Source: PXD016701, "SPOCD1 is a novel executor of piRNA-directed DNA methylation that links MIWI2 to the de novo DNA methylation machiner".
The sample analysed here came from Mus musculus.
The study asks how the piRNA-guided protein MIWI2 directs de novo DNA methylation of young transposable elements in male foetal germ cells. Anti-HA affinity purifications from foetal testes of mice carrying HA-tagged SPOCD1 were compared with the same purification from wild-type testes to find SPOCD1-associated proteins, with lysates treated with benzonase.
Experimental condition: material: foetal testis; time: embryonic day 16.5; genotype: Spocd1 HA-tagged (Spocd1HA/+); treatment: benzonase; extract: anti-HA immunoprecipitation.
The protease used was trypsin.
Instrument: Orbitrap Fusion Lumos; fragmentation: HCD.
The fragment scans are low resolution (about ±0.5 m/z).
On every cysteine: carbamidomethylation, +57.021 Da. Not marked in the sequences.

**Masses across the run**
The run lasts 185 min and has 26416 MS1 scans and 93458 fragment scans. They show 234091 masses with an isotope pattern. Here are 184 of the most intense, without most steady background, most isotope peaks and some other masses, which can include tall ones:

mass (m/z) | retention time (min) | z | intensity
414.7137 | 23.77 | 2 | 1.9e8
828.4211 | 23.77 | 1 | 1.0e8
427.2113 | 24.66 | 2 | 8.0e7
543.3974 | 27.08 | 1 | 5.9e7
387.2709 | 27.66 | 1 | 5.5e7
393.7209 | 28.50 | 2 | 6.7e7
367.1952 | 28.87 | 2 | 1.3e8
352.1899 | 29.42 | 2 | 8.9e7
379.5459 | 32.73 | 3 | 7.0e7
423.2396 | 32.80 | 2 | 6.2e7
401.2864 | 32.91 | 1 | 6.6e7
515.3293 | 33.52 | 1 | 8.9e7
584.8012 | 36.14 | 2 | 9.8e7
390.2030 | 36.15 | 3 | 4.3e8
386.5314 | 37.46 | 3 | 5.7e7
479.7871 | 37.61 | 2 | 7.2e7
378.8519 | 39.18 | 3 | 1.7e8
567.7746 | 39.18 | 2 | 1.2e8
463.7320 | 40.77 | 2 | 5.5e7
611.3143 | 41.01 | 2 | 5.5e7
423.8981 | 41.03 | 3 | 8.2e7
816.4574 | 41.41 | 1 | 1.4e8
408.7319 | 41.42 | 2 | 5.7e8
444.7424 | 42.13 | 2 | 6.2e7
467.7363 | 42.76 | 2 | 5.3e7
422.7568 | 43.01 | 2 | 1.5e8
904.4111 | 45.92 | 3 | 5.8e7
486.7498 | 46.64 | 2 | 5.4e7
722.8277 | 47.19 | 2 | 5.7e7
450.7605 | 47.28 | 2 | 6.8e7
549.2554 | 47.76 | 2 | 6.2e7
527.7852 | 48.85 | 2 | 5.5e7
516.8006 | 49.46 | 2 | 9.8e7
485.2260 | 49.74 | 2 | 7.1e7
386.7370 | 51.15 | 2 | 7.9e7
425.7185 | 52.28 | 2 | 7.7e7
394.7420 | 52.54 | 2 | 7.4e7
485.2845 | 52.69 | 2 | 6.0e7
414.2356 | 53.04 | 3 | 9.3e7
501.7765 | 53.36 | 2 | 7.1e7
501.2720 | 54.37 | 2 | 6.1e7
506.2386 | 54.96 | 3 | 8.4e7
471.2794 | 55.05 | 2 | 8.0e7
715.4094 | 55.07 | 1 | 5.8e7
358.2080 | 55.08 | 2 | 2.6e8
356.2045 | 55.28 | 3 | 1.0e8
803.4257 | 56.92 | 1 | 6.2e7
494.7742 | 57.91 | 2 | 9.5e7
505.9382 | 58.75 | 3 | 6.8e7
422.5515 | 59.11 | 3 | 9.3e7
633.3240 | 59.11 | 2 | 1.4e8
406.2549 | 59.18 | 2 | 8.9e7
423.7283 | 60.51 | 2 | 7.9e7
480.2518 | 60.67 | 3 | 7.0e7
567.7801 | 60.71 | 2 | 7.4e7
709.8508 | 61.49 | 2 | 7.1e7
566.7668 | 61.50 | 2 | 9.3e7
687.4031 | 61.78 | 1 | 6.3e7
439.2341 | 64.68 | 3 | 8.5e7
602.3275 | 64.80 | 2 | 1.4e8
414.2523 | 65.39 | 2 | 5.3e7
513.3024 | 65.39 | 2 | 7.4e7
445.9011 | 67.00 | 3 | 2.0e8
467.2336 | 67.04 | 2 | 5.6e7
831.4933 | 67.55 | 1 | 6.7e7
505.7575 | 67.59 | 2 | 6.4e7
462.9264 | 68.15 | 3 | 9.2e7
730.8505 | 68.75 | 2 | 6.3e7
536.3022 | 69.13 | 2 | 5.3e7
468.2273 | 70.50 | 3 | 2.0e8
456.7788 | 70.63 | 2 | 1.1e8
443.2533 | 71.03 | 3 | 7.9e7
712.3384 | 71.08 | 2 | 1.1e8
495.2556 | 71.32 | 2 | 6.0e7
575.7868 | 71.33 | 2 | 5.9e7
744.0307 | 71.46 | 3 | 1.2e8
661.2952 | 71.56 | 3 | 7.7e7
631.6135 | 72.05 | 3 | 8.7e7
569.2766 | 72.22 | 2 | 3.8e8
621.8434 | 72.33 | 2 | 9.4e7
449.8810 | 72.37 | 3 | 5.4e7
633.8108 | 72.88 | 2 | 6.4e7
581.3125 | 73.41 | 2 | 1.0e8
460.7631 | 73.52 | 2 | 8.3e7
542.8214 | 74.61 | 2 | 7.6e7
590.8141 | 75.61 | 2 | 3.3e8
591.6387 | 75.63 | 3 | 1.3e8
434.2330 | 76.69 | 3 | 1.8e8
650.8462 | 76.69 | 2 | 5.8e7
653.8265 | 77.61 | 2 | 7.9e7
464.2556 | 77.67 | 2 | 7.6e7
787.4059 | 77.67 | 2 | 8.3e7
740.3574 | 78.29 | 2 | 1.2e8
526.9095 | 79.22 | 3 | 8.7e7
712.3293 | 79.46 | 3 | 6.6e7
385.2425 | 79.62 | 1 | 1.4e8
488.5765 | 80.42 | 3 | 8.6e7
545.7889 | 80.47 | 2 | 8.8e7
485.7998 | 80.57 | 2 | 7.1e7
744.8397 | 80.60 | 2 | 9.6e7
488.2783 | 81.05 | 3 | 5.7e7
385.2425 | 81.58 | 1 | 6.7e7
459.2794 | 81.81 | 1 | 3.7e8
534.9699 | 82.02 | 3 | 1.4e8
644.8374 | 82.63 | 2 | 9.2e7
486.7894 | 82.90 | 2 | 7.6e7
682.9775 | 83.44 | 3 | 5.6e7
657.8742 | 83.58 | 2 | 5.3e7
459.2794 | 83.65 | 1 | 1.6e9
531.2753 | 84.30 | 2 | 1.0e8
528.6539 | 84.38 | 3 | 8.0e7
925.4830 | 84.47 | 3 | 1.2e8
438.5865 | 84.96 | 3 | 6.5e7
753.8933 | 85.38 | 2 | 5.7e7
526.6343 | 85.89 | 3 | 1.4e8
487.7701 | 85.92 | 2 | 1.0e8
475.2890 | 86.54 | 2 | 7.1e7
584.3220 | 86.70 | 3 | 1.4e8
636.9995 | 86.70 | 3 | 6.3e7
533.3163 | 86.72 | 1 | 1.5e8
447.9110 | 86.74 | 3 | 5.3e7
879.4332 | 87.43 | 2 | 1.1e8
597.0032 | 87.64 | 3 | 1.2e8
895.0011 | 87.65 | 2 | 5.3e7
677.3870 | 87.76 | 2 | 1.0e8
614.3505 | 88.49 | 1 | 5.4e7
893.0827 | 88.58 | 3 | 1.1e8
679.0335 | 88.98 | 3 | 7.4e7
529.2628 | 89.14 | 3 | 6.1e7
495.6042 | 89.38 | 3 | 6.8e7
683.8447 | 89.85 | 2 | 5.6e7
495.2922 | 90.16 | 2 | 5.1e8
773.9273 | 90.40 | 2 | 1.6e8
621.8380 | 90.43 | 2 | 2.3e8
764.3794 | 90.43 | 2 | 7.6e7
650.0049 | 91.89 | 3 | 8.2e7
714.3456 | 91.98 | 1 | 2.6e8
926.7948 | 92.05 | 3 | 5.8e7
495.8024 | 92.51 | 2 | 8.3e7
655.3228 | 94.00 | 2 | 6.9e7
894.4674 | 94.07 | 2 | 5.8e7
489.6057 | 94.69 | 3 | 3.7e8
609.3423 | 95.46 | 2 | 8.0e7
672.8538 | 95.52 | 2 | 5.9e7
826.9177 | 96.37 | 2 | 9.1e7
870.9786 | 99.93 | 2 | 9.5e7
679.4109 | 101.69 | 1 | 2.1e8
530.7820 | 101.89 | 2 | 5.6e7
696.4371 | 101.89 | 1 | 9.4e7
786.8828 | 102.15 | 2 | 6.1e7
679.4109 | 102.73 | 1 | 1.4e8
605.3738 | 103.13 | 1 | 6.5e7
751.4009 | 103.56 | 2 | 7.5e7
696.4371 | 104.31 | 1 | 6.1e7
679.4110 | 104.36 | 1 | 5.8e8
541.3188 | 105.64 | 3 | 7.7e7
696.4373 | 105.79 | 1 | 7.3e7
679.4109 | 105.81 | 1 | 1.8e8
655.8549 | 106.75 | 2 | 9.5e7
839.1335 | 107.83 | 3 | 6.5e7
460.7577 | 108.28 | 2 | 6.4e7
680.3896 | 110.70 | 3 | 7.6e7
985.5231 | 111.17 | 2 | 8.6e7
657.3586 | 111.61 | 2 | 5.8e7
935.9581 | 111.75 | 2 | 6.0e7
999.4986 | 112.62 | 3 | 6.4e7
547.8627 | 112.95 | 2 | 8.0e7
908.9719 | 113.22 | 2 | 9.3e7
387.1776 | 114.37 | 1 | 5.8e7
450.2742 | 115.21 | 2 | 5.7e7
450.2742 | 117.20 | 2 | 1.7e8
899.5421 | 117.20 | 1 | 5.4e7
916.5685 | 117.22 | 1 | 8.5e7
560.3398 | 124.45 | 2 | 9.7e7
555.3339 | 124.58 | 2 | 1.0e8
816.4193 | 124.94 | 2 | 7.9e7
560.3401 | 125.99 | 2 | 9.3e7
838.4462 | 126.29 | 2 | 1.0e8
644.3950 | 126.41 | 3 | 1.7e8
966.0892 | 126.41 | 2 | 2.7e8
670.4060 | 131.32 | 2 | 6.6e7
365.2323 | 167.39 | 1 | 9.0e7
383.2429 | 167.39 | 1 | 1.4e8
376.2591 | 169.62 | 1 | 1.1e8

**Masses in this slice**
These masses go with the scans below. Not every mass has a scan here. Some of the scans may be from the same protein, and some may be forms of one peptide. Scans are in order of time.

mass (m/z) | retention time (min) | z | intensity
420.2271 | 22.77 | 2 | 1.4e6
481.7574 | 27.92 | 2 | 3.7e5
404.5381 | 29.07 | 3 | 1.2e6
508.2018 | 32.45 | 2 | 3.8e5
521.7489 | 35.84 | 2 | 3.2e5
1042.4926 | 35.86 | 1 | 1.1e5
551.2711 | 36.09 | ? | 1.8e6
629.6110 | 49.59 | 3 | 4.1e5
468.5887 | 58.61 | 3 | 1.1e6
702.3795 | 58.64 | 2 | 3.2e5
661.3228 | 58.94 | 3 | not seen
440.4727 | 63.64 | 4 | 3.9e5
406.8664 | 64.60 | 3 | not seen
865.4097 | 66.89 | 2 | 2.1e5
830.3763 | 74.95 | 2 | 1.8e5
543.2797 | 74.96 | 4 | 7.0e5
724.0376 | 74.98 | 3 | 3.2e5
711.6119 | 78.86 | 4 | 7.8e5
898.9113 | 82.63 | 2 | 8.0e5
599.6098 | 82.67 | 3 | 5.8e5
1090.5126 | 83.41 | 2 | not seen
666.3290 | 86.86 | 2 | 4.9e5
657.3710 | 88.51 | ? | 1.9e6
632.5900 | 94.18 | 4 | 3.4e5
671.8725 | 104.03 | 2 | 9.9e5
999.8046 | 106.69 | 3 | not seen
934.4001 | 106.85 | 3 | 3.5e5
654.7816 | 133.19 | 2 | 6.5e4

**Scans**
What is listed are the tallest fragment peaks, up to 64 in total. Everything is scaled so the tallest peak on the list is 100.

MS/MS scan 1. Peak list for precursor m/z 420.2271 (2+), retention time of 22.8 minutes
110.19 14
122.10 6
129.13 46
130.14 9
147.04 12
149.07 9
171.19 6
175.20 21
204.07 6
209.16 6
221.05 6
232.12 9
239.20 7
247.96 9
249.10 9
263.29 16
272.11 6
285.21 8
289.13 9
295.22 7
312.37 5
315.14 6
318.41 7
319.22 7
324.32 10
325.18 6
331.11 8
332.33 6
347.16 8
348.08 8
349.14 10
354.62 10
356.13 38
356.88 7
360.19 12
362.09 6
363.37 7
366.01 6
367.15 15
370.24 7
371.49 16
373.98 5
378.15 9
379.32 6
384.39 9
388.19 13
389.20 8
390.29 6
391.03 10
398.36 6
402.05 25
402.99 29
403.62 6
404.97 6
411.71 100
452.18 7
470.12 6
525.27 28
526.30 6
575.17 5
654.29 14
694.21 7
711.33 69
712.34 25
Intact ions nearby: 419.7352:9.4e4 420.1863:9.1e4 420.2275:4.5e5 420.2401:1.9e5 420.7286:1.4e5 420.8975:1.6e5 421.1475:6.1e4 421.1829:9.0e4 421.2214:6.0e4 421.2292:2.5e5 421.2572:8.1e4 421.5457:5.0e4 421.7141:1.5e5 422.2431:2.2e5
Fragment ions: 175.20 y_1, 289.13 y_2, 388.19 y_3, 525.27 y_4, 263.29 y_4(2+), 654.29 y_5, 711.33 y_6, 356.13 y_6(2+), 315.14 b_3, 452.18 b_4, 272.11 y_2-NH3, 370.24 y_3-H2O, 694.21 y_6-NH3, 110.19 immonium H, 526.30 y_4 M+1, 712.34 y_6 M+1
Candidate peptides:
#1 KGEHVNR, confident

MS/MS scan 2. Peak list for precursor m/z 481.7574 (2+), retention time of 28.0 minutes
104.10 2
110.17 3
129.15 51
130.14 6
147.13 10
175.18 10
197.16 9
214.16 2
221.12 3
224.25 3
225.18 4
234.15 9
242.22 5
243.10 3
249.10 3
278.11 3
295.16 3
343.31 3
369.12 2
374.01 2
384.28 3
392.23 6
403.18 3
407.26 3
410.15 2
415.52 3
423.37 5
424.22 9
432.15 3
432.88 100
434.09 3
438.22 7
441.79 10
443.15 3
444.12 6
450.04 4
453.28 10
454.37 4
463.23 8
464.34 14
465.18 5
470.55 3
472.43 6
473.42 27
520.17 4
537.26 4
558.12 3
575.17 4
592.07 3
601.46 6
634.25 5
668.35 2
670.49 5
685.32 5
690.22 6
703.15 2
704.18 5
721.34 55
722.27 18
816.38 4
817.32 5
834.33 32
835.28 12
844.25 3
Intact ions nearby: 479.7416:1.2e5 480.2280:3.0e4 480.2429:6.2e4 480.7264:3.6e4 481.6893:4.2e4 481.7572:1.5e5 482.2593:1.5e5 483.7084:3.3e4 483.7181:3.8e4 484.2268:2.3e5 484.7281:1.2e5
Fragment ions: 147.13 y_1, 278.11 y_2, 392.23 y_3, 520.17 y_4, 634.25 y_5, 721.34 y_6, 834.33 y_7, 242.22 b_2, 685.32 b_6, 129.15 y_1-H2O, 224.25 b_2-H2O, 225.18 b_2-NH3, 668.35 b_6-NH3, 214.16 a_2, 104.10 immonium M, 722.27 y_6 M+1, 835.28 y_7 M+1
Candidate peptides:
#1 KISNQNMK, confident

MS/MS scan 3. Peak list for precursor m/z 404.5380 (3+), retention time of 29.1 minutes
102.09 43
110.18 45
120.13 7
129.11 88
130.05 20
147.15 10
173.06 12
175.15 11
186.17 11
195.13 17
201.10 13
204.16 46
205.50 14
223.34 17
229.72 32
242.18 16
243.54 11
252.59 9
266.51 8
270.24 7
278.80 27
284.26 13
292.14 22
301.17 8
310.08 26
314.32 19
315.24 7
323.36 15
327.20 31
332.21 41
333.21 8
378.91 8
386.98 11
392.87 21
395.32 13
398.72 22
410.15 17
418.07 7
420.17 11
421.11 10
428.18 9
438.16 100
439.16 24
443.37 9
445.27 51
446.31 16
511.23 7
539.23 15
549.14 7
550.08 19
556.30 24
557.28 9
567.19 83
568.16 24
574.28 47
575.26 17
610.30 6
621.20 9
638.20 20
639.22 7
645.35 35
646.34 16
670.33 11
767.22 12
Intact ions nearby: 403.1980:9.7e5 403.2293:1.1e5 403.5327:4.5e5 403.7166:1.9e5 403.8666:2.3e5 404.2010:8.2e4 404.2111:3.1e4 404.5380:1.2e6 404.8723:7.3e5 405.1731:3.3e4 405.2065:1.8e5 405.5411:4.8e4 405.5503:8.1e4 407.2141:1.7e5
Fragment ions: 147.15 y_1, 204.16 y_2, 332.21 y_3, 445.27 y_4, 223.34 y_4(2+), 574.28 y_5, 645.35 y_6, 323.36 y_6(2+), 195.13 b_2, 310.08 b_3, 438.16 b_4, 567.19 b_5, 284.26 b_5(2+), 638.20 b_6, 767.22 b_7, 129.11 y_1-H2O, 378.91 y_7-H2O(2+), 420.17 b_4-H2O, 549.14 b_5-H2O, 410.15 a_4, 398.72 parent-H2O(3+), 110.18 immonium H, 439.16 b_4 M+1, 446.31 y_4 M+1, 568.16 b_5 M+1, 575.26 y_5 M+1, 639.22 b_6 M+1, 646.34 y_6 M+1
Candidate peptides:
#1 HGDQEAELKGK, confident

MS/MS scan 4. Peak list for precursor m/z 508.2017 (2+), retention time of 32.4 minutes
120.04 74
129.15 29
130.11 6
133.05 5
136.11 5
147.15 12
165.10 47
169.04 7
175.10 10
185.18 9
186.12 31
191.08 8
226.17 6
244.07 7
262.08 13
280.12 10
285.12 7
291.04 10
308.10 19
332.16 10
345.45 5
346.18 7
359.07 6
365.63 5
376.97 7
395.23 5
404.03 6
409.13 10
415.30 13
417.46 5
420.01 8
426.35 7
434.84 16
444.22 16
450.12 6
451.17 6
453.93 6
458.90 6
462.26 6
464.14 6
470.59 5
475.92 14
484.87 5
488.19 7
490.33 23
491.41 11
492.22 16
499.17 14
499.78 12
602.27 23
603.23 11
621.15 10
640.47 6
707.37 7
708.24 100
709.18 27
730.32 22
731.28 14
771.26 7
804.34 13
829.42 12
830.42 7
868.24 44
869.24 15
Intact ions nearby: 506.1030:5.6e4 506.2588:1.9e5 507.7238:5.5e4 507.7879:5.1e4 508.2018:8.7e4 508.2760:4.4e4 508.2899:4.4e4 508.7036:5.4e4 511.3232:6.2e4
Fragment ions: 147.15 y_1, 332.16 y_3, 492.22 y_4, 621.15 y_5, 708.24 y_6, 868.24 y_7, 434.84 y_7(2+), 308.10 b_2, 395.23 b_3, 280.12 a_2, 499.17 parent-H2O(2+), 709.18 y_6 M+1
Candidate peptides:
#1 FCSECGQK, confident

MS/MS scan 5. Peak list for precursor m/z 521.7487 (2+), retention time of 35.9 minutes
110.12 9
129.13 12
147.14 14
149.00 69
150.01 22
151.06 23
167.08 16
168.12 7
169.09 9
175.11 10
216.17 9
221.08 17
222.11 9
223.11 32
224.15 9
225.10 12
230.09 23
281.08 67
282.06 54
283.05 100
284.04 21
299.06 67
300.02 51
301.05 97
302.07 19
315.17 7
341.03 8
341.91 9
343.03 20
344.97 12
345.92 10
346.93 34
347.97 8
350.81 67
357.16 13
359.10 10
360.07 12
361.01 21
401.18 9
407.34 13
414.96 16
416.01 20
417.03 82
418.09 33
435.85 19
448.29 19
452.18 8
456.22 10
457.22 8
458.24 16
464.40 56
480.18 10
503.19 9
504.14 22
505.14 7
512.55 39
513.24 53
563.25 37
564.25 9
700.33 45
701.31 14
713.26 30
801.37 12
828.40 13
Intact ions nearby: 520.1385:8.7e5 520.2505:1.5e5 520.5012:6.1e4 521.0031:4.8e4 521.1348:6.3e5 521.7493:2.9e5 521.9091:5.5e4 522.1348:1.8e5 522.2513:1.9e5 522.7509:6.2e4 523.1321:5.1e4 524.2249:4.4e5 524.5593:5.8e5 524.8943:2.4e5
Fragment ions: 175.11 y_1, 361.01 y_3, 448.29 y_4, 563.25 y_5, 700.33 y_6, 350.81 y_6(2+), 407.34 y_7(2+), 435.85 y_8(2+), 464.40 y_9(2+), 230.09 b_3, 343.03 b_4, 480.18 b_5, 315.17 a_4, 452.18 a_5, 512.55 parent-H2O(2+), 110.12 immonium H, 564.25 y_5 M+1, 701.31 y_6 M+1
Candidate peptides:
#1 DGGLHDSVSR, confident

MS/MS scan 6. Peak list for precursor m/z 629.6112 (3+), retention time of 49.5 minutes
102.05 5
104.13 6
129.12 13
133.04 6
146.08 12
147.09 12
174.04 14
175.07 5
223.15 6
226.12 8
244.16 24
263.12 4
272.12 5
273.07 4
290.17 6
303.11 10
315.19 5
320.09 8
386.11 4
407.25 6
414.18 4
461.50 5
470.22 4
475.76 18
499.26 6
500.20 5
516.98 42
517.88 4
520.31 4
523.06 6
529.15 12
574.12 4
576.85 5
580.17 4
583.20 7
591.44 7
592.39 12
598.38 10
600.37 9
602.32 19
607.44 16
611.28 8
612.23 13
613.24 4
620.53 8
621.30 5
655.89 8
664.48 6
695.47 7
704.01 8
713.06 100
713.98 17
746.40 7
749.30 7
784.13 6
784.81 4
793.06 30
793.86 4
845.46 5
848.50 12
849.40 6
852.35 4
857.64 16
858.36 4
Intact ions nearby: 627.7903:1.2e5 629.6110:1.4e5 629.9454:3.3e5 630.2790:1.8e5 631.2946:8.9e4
Fragment ions: 147.09 y_1, 244.16 y_2, 315.19 y_3, 746.40 y_7, 845.46 y_8, 520.31 y_10(2+), 600.37 y_11(2+), 664.48 y_12(2+), 713.06 y_13(2+), 475.76 y_13(3+), 793.06 y_14(2+), 529.15 y_14(3+), 857.64 y_15(2+), 174.04 b_1, 303.11 b_2, 129.12 y_1-H2O, 226.12 y_2-H2O, 848.50 y_15-H2O(2+), 146.08 a_1, 104.13 immonium M
Candidate peptides:
#1 [+42.0106]-MECPQCGHVSSEKAPK, confident

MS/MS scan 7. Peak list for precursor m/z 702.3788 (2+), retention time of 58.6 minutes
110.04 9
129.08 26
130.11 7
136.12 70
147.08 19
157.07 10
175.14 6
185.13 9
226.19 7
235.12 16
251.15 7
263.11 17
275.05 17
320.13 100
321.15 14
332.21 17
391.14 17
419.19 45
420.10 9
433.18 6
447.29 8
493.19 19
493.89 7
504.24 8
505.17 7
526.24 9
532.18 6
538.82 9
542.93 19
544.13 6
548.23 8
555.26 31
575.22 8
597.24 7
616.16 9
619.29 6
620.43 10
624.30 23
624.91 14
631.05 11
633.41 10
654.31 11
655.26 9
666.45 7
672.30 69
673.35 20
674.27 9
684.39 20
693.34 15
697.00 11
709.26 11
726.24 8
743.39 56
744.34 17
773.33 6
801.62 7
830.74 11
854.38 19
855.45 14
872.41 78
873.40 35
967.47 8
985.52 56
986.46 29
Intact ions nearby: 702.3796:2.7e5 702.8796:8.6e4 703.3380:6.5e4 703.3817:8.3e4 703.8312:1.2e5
Fragment ions: 147.08 y_1, 275.05 y_2, 332.21 y_3, 447.29 y_4, 575.22 y_5, 672.30 y_6, 743.39 y_7, 872.41 y_8, 985.52 y_9, 493.19 y_9(2+), 542.93 y_10(2+), 624.30 y_11(2+), 157.07 b_2, 320.13 b_3, 419.19 b_4, 532.18 b_5, 654.31 y_6-H2O, 854.38 y_8-H2O, 967.47 y_9-H2O, 391.14 a_4, 504.24 a_5, 129.08 a_2 or y_1-H2O, 693.34 parent-H2O(2+), 136.12 immonium Y, 420.10 b_4 M+1, 673.35 y_6 M+1, 744.34 y_7 M+1, 873.40 y_8 M+1, 986.46 y_9 M+1
Candidate peptides:
#1 GVYVIEAPKDGQK, confident

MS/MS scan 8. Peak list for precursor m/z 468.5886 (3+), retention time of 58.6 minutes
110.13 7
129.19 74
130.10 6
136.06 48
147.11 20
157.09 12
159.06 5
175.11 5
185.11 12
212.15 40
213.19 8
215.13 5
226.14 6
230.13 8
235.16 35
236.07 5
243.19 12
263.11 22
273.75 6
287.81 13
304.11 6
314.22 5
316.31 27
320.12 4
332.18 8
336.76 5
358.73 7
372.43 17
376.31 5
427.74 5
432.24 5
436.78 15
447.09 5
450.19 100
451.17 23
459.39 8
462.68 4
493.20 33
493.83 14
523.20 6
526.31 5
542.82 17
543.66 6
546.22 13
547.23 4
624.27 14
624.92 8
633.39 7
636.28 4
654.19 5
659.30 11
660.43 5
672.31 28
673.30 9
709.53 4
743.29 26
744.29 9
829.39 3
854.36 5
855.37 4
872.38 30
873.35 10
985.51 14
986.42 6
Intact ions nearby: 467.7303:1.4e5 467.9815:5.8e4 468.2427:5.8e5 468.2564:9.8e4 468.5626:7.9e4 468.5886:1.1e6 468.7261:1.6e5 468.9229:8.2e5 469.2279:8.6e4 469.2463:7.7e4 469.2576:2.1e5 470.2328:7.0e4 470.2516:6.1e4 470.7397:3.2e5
The same neutral mass as scan 7, in a different charge state and at about the same time. Shared peaks include scan 7's y_4, y_6, y_7, y_8, y_9, y_9(2+), y_10(2+) and y_11(2+).
Fragment ions: 147.11 y_1, 332.18 y_3, 447.09 y_4, 672.31 y_6, 336.76 y_6(2+), 743.29 y_7, 372.43 y_7(2+), 872.38 y_8, 436.78 y_8(2+), 985.51 y_9, 493.20 y_9(2+), 542.82 y_10(2+), 624.27 y_11(2+), 157.09 b_2, 320.12 b_3, 829.39 b_8, 314.22 y_3-H2O, 854.36 y_8-H2O, 427.74 y_8-H2O(2+), 129.19 a_2 or y_1-H2O, 136.06 immonium Y, 673.30 y_6 M+1, 744.29 y_7 M+1, 873.35 y_8 M+1, 986.42 y_9 M+1
Candidate peptides:
#1 GVYVIEAPKDGQK, confident

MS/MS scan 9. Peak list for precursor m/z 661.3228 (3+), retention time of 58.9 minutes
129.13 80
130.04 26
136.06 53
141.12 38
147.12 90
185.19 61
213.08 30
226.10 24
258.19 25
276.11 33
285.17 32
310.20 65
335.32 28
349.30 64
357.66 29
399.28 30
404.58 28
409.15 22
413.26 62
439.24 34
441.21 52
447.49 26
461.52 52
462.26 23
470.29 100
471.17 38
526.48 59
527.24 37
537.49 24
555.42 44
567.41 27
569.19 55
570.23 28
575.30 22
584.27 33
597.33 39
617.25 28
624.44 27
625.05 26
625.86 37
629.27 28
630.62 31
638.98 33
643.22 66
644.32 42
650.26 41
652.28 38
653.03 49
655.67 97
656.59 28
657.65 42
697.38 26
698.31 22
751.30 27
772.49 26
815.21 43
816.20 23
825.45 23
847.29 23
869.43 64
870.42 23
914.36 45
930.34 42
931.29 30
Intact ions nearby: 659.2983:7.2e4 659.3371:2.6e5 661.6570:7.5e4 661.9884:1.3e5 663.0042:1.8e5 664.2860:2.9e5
Fragment ions: 147.12 y_1, 276.11 y_2, 439.24 y_3, 357.66 y_5(2+), 815.21 y_6, 930.34 y_7, 643.22 y_10(2+), 441.21 b_3, 569.19 b_4, 285.17 b_4(2+), 697.38 b_5, 349.30 b_5(2+), 825.45 b_6, 470.29 b_7(2+), 584.27 b_9(2+), 772.49 b_12(2+), 575.30 b_9-H2O(2+), 129.13 a_1 or y_1-H2O, 413.26 a_3 or b_6(2+), 136.06 immonium Y, 570.23 b_4 M+1, 816.20 y_6 M+1, 931.29 y_7 M+1
Candidate peptides:
#1 RFHQQQNLDTFQYEK, confident

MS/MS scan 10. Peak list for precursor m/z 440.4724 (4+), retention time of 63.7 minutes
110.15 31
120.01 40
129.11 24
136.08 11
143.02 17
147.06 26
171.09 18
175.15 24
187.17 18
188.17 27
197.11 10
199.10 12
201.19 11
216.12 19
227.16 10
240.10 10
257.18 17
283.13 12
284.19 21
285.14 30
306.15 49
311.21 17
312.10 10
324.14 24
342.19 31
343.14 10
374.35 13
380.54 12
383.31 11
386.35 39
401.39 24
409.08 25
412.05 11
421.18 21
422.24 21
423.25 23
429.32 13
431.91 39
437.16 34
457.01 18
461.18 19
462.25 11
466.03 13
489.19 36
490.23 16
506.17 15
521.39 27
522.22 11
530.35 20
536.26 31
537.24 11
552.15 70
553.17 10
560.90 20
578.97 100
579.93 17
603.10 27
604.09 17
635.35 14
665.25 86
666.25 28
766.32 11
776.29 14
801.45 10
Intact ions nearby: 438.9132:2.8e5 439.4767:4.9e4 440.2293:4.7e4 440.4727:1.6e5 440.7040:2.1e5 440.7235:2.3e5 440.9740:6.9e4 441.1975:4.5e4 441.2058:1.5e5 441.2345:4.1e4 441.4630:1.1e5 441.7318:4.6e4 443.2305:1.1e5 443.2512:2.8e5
Fragment ions: 175.15 y_1, 437.16 y_3, 536.26 y_4, 801.45 y_6, 401.39 y_6(2+), 466.03 y_7(2+), 530.35 y_8(2+), 578.97 y_9(2+), 386.35 y_9(3+), 285.14 b_2, 143.02 b_2(2+), 342.19 b_3, 489.19 b_4, 603.10 b_5, 324.14 b_3-H2O, 257.18 a_2 or y_2-NH3, 110.15 immonium H, 120.01 immonium F, 136.08 immonium Y, 537.24 y_4 M+1
Candidate peptides:
#1 HFGFNPEEHKVYVR, confident

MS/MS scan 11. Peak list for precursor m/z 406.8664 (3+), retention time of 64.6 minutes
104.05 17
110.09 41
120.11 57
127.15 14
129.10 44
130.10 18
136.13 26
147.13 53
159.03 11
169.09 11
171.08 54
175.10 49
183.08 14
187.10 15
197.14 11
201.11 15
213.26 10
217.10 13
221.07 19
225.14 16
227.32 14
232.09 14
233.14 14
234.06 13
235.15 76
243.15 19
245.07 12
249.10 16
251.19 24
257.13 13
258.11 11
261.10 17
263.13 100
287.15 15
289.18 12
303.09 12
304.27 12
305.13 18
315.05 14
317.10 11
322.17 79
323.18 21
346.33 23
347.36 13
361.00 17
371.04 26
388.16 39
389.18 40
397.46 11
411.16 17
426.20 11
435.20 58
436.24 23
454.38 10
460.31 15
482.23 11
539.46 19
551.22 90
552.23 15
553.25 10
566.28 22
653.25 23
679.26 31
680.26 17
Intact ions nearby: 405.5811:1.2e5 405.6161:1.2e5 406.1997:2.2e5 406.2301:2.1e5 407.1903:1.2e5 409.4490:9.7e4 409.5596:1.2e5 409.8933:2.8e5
Fragment ions: 175.10 y_1, 322.17 y_2, 435.20 y_3, 566.28 y_4, 251.19 b_2, 411.16 b_3, 482.23 b_4, 653.25 b_6, 305.13 y_2-NH3, 104.05 immonium M, 110.09 immonium H, 120.11 immonium F, 436.24 y_3 M+1
Candidate peptides:
#1 LHCAGNMLFR, confident

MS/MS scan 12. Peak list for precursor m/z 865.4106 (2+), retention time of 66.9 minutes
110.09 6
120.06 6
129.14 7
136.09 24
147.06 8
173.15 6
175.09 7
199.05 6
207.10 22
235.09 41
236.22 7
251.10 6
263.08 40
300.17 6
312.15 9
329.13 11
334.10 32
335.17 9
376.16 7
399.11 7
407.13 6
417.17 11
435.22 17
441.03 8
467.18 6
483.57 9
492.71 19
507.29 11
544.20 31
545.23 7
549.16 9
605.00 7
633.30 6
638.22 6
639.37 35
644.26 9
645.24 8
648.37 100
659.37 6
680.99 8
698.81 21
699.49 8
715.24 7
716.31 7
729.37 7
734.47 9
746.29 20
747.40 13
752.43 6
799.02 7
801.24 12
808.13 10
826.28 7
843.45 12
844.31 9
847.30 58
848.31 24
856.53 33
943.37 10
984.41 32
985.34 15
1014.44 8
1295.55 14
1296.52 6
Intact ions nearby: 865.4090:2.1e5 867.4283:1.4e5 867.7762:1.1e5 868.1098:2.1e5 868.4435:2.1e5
Fragment ions: 175.09 y_1, 329.13 y_3, 544.20 y_5, 659.37 y_6, 847.30 y_8, 984.41 y_9, 549.16 y_10(2+), 1295.55 y_12, 648.37 y_12(2+), 698.81 y_13(2+), 734.47 y_14(2+), 808.13 y_15(2+), 263.08 b_2, 334.10 b_3, 435.22 b_4, 633.30 b_6, 312.15 y_3-NH3, 399.11 y_4-NH3, 639.37 y_12-H2O(2+), 417.17 b_4-H2O, 235.09 a_2, 407.13 a_4, 492.71 y_9(2+) or b_9(2+), 746.29 y_7 or b_7, 856.53 parent-H2O(2+), 110.09 immonium H, 120.06 immonium F, 545.23 y_5 M+1, 848.31 y_8 M+1, 985.34 y_9 M+1
Candidate peptides:
#1 DFATPTLHTSDQSPGR, confident

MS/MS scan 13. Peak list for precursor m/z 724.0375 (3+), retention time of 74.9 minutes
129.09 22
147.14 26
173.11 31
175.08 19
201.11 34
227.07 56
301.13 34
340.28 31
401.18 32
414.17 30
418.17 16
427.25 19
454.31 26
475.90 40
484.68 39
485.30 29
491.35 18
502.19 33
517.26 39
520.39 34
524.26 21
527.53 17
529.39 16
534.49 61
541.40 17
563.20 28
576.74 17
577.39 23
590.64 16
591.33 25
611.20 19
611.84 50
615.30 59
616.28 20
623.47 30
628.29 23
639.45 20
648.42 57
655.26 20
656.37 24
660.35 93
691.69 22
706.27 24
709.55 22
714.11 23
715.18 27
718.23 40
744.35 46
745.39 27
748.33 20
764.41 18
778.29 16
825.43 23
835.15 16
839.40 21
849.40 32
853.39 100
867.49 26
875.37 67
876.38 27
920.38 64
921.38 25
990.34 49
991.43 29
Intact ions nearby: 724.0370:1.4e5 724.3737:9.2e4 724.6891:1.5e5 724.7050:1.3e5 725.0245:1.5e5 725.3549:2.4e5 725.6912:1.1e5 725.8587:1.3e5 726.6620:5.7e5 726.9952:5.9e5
Fragment ions: 175.08 y_1, 401.18 y_3, 502.19 y_4, 615.30 y_5, 744.35 y_6, 875.37 y_7, 990.34 y_8, 201.11 b_2, 517.26 b_4, 839.40 b_7, 484.68 b_8(2+), 534.49 b_9(2+), 648.42 b_11(2+), 714.11 b_12(2+), 778.29 b_13(2+), 835.15 b_14(2+), 639.45 b_11-H2O(2+), 173.11 a_2, 590.64 b_10(2+) or b_15(3+), 718.23 parent-H2O(3+), 616.28 y_5 M+1, 745.39 y_6 M+1, 876.38 y_7 M+1, 991.43 y_8 M+1
Candidate peptides:
#1 VTCRPPKEVIDMELTPER, confident

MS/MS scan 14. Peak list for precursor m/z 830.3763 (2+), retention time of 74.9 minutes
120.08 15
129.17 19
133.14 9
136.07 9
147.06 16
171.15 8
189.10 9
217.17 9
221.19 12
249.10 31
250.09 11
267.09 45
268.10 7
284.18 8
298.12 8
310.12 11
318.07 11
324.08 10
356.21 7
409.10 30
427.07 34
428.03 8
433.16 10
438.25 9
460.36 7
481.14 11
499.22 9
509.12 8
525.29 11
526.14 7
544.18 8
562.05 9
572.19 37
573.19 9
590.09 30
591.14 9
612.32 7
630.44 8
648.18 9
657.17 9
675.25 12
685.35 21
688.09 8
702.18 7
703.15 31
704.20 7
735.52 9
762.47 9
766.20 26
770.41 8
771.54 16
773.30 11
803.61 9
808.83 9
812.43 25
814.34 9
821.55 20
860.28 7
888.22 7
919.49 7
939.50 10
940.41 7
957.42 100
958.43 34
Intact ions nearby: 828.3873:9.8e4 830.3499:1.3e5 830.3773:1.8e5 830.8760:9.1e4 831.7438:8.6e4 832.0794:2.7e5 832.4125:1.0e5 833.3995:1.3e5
Fragment ions: 147.06 y_1, 310.12 y_2, 438.25 y_3, 525.29 y_4, 773.30 y_6, 860.28 y_7, 957.42 y_8, 267.09 b_2, 427.07 b_3, 590.09 b_4, 703.15 b_5, 249.10 b_2-H2O, 409.10 b_3-H2O, 572.19 b_4-H2O, 675.25 a_5, 821.55 parent-H2O(2+), 120.08 immonium F, 136.07 immonium Y, 428.03 b_3 M+1, 573.19 b_4-H2O M+1, 591.14 b_4 M+1, 704.20 b_5 M+1, 958.43 y_8 M+1
Candidate peptides:
#1 EHCYIPSTFSQYK, confident

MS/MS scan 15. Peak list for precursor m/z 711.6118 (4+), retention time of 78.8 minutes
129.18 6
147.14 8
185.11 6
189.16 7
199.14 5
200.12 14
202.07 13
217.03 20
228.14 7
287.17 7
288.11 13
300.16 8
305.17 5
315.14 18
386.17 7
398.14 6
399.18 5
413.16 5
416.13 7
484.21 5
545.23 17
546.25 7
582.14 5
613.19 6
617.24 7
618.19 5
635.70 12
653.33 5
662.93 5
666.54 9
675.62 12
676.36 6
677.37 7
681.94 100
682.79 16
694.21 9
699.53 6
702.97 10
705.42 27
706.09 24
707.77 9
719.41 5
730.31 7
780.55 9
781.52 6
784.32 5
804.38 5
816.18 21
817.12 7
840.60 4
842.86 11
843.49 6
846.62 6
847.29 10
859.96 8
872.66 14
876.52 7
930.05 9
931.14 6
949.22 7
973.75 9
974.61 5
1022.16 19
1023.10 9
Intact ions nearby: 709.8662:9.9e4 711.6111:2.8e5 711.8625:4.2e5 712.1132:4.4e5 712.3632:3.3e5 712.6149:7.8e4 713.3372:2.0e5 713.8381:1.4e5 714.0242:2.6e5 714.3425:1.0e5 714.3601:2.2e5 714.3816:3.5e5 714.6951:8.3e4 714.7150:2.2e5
Fragment ions: 147.14 y_1, 545.23 y_5, 666.54 y_12(2+), 780.55 y_14(2+), 816.18 y_15(2+), 872.66 y_16(2+), 930.05 y_17(2+), 973.75 y_18(2+), 1022.16 y_19(2+), 681.94 y_19(3+), 705.42 y_20(3+), 217.03 b_2, 288.11 b_3, 416.13 b_4, 617.24 b_6, 730.31 b_7, 843.49 y_8-H2O, 398.14 b_4-H2O, 784.32 b_8-NH3, 189.16 a_2, 546.25 y_5 M+1
Candidate peptides:
#1 TDAQSNLAPSDLAEVKDLNTSKPSVDK, confident

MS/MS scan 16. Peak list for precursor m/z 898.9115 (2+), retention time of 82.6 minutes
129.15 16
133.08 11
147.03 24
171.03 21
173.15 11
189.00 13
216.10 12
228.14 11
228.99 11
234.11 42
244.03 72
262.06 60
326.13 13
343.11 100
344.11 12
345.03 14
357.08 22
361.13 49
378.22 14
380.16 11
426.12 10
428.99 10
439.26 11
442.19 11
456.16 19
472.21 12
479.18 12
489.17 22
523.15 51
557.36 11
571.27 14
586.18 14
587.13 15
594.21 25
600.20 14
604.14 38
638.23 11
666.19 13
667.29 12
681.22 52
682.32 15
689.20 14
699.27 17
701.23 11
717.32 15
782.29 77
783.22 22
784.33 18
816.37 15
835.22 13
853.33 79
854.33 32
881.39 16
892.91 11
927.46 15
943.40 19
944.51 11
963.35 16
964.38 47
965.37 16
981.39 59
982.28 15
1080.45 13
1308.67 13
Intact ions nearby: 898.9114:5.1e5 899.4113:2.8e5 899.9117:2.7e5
Fragment ions: 147.03 y_1, 234.11 y_2, 523.15 y_4, 594.21 y_5, 681.22 y_6, 782.29 y_7, 853.33 y_8, 981.39 y_9, 1080.45 y_10, 1308.67 y_12, 262.06 b_2, 361.13 b_3, 489.17 b_4, 604.14 b_5, 717.32 b_6, 816.37 b_7, 129.15 y_1-H2O, 216.10 y_2-H2O, 963.35 y_9-H2O, 964.38 y_9-NH3, 244.03 b_2-H2O, 343.11 b_3-H2O, 472.21 b_4-NH3, 586.18 b_5-H2O, 587.13 b_5-NH3, 699.27 b_6-H2O, 927.46 b_8-NH3, 133.08 a_1, 689.20 a_6, 682.32 y_6 M+1, 783.22 y_7 M+1, 854.33 y_8 M+1, 965.37 y_9-NH3 M+1, 982.28 y_9 M+1
Candidate peptides:
#1 CTVQDLVQATSACESK, confident

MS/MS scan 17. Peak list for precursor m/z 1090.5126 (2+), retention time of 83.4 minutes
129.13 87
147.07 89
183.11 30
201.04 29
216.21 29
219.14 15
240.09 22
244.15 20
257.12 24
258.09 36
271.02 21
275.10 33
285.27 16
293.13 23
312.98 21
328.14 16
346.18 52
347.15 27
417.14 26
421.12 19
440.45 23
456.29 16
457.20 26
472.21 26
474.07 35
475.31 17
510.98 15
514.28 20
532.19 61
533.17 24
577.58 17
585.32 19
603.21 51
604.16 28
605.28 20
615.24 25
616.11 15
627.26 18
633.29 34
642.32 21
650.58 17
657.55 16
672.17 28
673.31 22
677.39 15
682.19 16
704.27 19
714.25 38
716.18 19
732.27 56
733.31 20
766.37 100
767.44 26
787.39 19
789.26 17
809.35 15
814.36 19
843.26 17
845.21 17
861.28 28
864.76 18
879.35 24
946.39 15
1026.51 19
Fragment ions: 147.07 y_1, 275.10 y_2, 346.18 y_3, 474.07 y_4, 603.21 y_5, 766.37 y_6, 879.35 y_7, 1026.51 y_8, 417.14 b_5, 532.19 b_6, 633.29 b_7, 732.27 b_8, 861.28 b_9, 129.13 y_1-H2O, 257.12 y_2-H2O, 258.09 y_2-NH3, 328.14 y_3-H2O, 457.20 y_4-NH3, 271.02 b_4-H2O, 615.24 b_7-H2O, 714.25 b_8-H2O, 843.26 b_9-H2O, 704.27 a_8, 533.17 b_6 M+1, 733.31 b_8 M+1, 767.44 y_6 M+1
Candidate peptides:
#1 GGSSKDTVEYEFIYEQAQK via the M+1 peak, confident

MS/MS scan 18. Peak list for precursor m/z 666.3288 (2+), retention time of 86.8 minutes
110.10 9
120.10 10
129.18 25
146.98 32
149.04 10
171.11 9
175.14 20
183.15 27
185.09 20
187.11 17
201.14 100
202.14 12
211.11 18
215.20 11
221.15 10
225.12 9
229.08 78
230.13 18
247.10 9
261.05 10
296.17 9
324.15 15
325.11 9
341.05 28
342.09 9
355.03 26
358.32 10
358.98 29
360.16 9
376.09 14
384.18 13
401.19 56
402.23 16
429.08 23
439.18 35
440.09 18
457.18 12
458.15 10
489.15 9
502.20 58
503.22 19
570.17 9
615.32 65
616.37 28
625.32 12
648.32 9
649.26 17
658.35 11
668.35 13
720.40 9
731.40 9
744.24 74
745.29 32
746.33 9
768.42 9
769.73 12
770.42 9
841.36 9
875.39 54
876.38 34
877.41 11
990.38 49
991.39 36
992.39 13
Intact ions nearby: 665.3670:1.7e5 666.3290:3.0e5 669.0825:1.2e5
Compared with scan 13, the neutral mass is about 838.45 Da lighter. The peaks in common include scan 13's y_1, y_3, y_4, y_5, y_6, y_7 and y_8.
Fragment ions: 175.14 y_1, 401.19 y_3, 502.20 y_4, 615.32 y_5, 744.24 y_6, 875.39 y_7, 990.38 y_8, 229.08 b_2, 457.18 b_4, 384.18 y_3-NH3, 211.11 b_2-H2O, 324.15 b_3-H2O, 439.18 b_4-H2O, 570.17 b_5-H2O, 201.14 a_2, 402.23 y_3 M+1, 503.22 y_4 M+1, 616.37 y_5 M+1, 745.29 y_6 M+1, 876.38 y_7 M+1, 991.39 y_8 M+1
Candidate peptides:
#1 EVIDMELTPER, confident

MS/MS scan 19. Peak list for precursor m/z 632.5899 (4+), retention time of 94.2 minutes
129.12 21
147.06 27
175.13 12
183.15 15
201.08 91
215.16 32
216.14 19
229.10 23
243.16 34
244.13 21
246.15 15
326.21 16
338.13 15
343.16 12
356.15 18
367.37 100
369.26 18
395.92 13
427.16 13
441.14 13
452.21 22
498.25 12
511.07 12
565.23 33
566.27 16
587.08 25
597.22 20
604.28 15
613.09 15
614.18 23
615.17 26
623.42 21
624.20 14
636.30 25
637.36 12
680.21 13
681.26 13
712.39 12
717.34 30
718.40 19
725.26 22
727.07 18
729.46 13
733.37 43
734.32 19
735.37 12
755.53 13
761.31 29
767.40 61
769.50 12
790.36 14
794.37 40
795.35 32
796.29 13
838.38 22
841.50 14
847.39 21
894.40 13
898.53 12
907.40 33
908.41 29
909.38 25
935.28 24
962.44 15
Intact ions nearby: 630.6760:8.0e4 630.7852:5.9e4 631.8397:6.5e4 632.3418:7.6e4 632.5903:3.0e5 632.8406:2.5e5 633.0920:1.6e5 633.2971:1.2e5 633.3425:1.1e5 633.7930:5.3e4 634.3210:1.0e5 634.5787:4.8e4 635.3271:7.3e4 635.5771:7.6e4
Fragment ions: 147.06 y_1, 452.21 y_4, 565.23 y_5, 636.30 y_6, 733.37 y_7, 367.37 y_7(2+), 790.36 y_8, 847.39 y_9, 962.44 y_10, 587.08 y_12(2+), 935.28 y_19(2+), 767.40 y_23(3+), 229.10 b_2, 343.16 b_3, 794.37 b_24(3+), 427.16 b_4-NH3, 201.08 a_2, 727.07 b_14(2+) or y_15-H2O(2+), 566.27 y_5 M+1, 637.36 y_6 M+1, 734.32 y_7 M+1
Candidate peptides:
#1 DLNTSKPSVDKGLPLDGGPALSAFK, confident

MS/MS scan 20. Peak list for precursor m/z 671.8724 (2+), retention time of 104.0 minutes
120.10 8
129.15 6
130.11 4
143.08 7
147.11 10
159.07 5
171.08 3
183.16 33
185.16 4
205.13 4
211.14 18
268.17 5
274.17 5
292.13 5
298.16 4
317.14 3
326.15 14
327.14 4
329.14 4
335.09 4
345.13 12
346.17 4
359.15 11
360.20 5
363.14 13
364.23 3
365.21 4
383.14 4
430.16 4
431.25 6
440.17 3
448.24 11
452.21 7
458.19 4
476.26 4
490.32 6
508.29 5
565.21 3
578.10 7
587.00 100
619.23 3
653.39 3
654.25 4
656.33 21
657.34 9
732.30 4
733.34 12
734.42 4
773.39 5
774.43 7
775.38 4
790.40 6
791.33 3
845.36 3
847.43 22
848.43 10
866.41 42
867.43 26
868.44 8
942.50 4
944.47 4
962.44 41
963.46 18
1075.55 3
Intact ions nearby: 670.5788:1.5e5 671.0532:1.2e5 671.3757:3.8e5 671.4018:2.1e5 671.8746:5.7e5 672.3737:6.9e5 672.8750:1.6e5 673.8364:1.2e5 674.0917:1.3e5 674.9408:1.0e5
Relative to scan 19, this peptide measures about 1184.60 Da lighter. Recurring here: that scan's y_1, y_4, y_5, y_7, y_8, y_9, y_10 and y_12(2+).
Fragment ions: 147.11 y_1, 365.21 y_3, 452.21 y_4, 565.21 y_5, 733.34 y_7, 790.40 y_8, 847.43 y_9, 962.44 y_10, 1075.55 y_11, 587.00 y_12(2+), 171.08 b_2, 268.17 b_3, 129.15 y_1-H2O, 619.23 y_6-NH3, 773.39 y_8-NH3, 944.47 y_10-H2O, 363.14 b_4-H2O, 143.08 a_2, 120.10 immonium F, 734.42 y_7 M+1, 791.33 y_8 M+1, 848.43 y_9 M+1, 963.46 y_10 M+1
Candidate peptides:
#1 GLPLDGGPALSAFK, confident

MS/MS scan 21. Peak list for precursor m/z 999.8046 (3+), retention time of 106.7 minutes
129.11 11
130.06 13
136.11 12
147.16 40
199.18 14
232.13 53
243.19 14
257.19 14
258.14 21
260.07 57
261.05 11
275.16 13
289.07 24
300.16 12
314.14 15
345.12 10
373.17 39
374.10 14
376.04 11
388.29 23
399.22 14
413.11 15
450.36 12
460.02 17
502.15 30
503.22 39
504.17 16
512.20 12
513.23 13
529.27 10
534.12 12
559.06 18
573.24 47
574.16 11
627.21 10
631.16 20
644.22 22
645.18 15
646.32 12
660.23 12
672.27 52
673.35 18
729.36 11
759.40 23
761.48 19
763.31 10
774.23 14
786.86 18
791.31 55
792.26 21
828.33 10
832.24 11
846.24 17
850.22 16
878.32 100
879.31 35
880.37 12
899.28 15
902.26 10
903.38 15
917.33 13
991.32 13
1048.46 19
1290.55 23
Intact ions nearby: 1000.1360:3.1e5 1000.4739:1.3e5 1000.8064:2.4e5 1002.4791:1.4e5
Fragment ions: 147.16 y_1, 275.16 y_2, 388.29 y_3, 503.22 y_4, 631.16 y_5, 791.31 y_6, 878.32 y_7, 991.32 y_8, 1048.46 y_9, 1290.55 y_11, 260.07 b_2, 373.17 b_3, 502.15 b_4, 573.24 b_5, 672.27 b_6, 759.40 b_7, 917.33 b_9, 761.48 b_14(2+), 130.06 y_1-NH3, 828.33 b_8-H2O, 899.28 b_9-H2O, 232.13 a_2, 345.12 a_3, 374.10 b_3 M+1, 504.17 y_4 M+1, 574.16 b_5 M+1, 673.35 b_6 M+1, 792.26 y_6 M+1, 879.31 y_7 M+1
Candidate peptides:
#1 CVIEAVSSACQSQTSVLEGLSCQDLQK, confident

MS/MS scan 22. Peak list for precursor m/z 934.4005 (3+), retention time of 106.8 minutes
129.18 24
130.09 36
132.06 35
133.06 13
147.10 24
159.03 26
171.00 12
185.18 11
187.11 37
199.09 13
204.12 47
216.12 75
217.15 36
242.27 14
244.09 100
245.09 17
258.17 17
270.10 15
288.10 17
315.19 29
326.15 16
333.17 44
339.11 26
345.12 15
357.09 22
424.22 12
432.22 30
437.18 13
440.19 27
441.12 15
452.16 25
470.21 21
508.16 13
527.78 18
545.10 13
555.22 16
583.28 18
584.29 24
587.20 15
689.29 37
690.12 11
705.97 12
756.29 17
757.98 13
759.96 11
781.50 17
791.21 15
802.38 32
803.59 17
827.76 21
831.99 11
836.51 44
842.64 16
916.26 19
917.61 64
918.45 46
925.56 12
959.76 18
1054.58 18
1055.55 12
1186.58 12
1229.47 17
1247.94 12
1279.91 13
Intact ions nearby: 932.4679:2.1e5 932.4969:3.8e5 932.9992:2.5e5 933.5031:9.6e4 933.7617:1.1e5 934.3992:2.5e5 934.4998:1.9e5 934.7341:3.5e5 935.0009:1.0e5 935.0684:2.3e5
Fragment ions: 147.10 y_1, 204.12 y_2, 333.17 y_3, 432.22 y_4, 689.29 y_7, 802.38 y_8, 917.61 y_9, 1054.58 y_10, 527.78 y_10(2+), 584.29 y_11(2+), 705.97 y_13(2+), 756.29 y_14(2+), 836.51 y_15(2+), 757.98 y_19(3+), 781.50 y_20(3+), 1229.47 y_21(2+), 244.09 b_2, 345.12 b_3, 129.18 y_1-H2O, 130.09 y_1-NH3, 187.11 y_2-NH3, 315.19 y_3-H2O, 216.12 a_2, 159.03 immonium W, 690.12 y_7 M+1, 918.45 y_9 M+1, 1055.55 y_10 M+1
Candidate peptides:
#1 GWTDACEM[+15.9949]YCTQDLHDLGSLVEGK, confident

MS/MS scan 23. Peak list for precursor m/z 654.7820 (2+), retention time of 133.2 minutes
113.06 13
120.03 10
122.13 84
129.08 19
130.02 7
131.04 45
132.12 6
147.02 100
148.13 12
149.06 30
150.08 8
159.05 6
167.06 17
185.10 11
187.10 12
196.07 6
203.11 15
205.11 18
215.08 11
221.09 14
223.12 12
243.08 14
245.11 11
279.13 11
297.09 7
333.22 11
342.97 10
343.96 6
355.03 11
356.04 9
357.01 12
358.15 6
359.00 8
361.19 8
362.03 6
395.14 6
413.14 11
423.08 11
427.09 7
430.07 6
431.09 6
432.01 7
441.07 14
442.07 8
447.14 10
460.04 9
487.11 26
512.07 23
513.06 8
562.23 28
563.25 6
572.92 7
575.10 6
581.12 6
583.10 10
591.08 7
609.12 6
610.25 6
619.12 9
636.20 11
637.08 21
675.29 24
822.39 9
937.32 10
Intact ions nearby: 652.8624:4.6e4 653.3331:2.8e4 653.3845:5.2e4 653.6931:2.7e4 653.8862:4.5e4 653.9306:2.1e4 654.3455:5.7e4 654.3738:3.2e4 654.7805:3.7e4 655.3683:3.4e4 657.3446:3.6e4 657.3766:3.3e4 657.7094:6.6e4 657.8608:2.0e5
Fragment ions: 147.02 y_1, 333.22 y_2, 447.14 y_3, 562.23 y_4, 675.29 y_5, 822.39 y_6, 937.32 y_7, 243.08 b_2, 487.11 b_4, 129.08 y_1-H2O, 355.03 b_3-NH3, 215.08 a_2, 120.03 immonium F, 159.05 immonium W, 563.25 y_4 M+1
Candidate peptides:
#1 [-17.0265]-QMEDFLDNWK, confident

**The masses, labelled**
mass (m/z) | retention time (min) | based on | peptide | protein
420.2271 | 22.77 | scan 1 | KGEHVNR | Rnf213
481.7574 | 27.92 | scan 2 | KISNQNMK | Rnf213
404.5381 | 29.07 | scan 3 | HGDQEAELKGK | Rnf213
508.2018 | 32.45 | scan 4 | FCSECGQK | Rnf213
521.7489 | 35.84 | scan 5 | DGGLHDSVSR | Rnf213
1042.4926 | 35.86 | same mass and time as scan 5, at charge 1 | DGGLHDSVSR | Rnf213
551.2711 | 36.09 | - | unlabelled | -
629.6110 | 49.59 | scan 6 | [+42.0106]-MECPQCGHVSSEKAPK | Rnf213
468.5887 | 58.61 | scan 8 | GVYVIEAPKDGQK | Rnf213
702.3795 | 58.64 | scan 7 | GVYVIEAPKDGQK | Rnf213
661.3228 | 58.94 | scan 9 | RFHQQQNLDTFQYEK | Rnf213
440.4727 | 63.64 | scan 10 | HFGFNPEEHKVYVR | Rnf213
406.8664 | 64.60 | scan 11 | LHCAGNMLFR | Rnf213
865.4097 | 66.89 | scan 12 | DFATPTLHTSDQSPGR | Rnf213
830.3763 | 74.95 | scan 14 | EHCYIPSTFSQYK | Rnf213
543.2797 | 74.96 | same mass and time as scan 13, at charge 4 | VTCRPPKEVIDMELTPER | Rnf213
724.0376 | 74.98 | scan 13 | VTCRPPKEVIDMELTPER | Rnf213
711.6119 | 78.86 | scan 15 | TDAQSNLAPSDLAEVKDLNTSKPSVDK | Rnf213
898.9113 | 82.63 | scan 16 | CTVQDLVQATSACESK | Rnf213
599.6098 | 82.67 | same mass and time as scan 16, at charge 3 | CTVQDLVQATSACESK | Rnf213
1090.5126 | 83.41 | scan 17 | GGSSKDTVEYEFIYEQAQK via the M+1 peak | Rnf213
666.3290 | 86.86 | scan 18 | EVIDMELTPER | Rnf213
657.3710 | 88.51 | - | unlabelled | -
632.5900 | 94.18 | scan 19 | DLNTSKPSVDKGLPLDGGPALSAFK | Rnf213
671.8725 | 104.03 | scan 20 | GLPLDGGPALSAFK | Rnf213
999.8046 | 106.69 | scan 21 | CVIEAVSSACQSQTSVLEGLSCQDLQK | Rnf213
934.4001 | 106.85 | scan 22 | GWTDACEM[+15.9949]YCTQDLHDLGSLVEGK | Rnf213
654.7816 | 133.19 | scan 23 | [-17.0265]-QMEDFLDNWK | Rnf213

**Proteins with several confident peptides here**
- Scans 1, 2, 3, 4, 5, 6, 7, 8, 9, 10, 11, 12, 13, 14, 15, 16, 17, 18, 19, 20, 21, 22 and 23: 22 peptides of E3 ubiquitin-protein ligase RNF213 (Rnf213, E9Q555). These scans cover residues 1-24, 176-216, 280-290, 359-372, 381-404, 425-450, 777-784, 957-966, 971-997, 1507-1519, 1590-1599, 1641-1650, 1698-1713, 1897-1909, 2091-2108, 2134-2148 and 2222-2237 of its 5148 residues.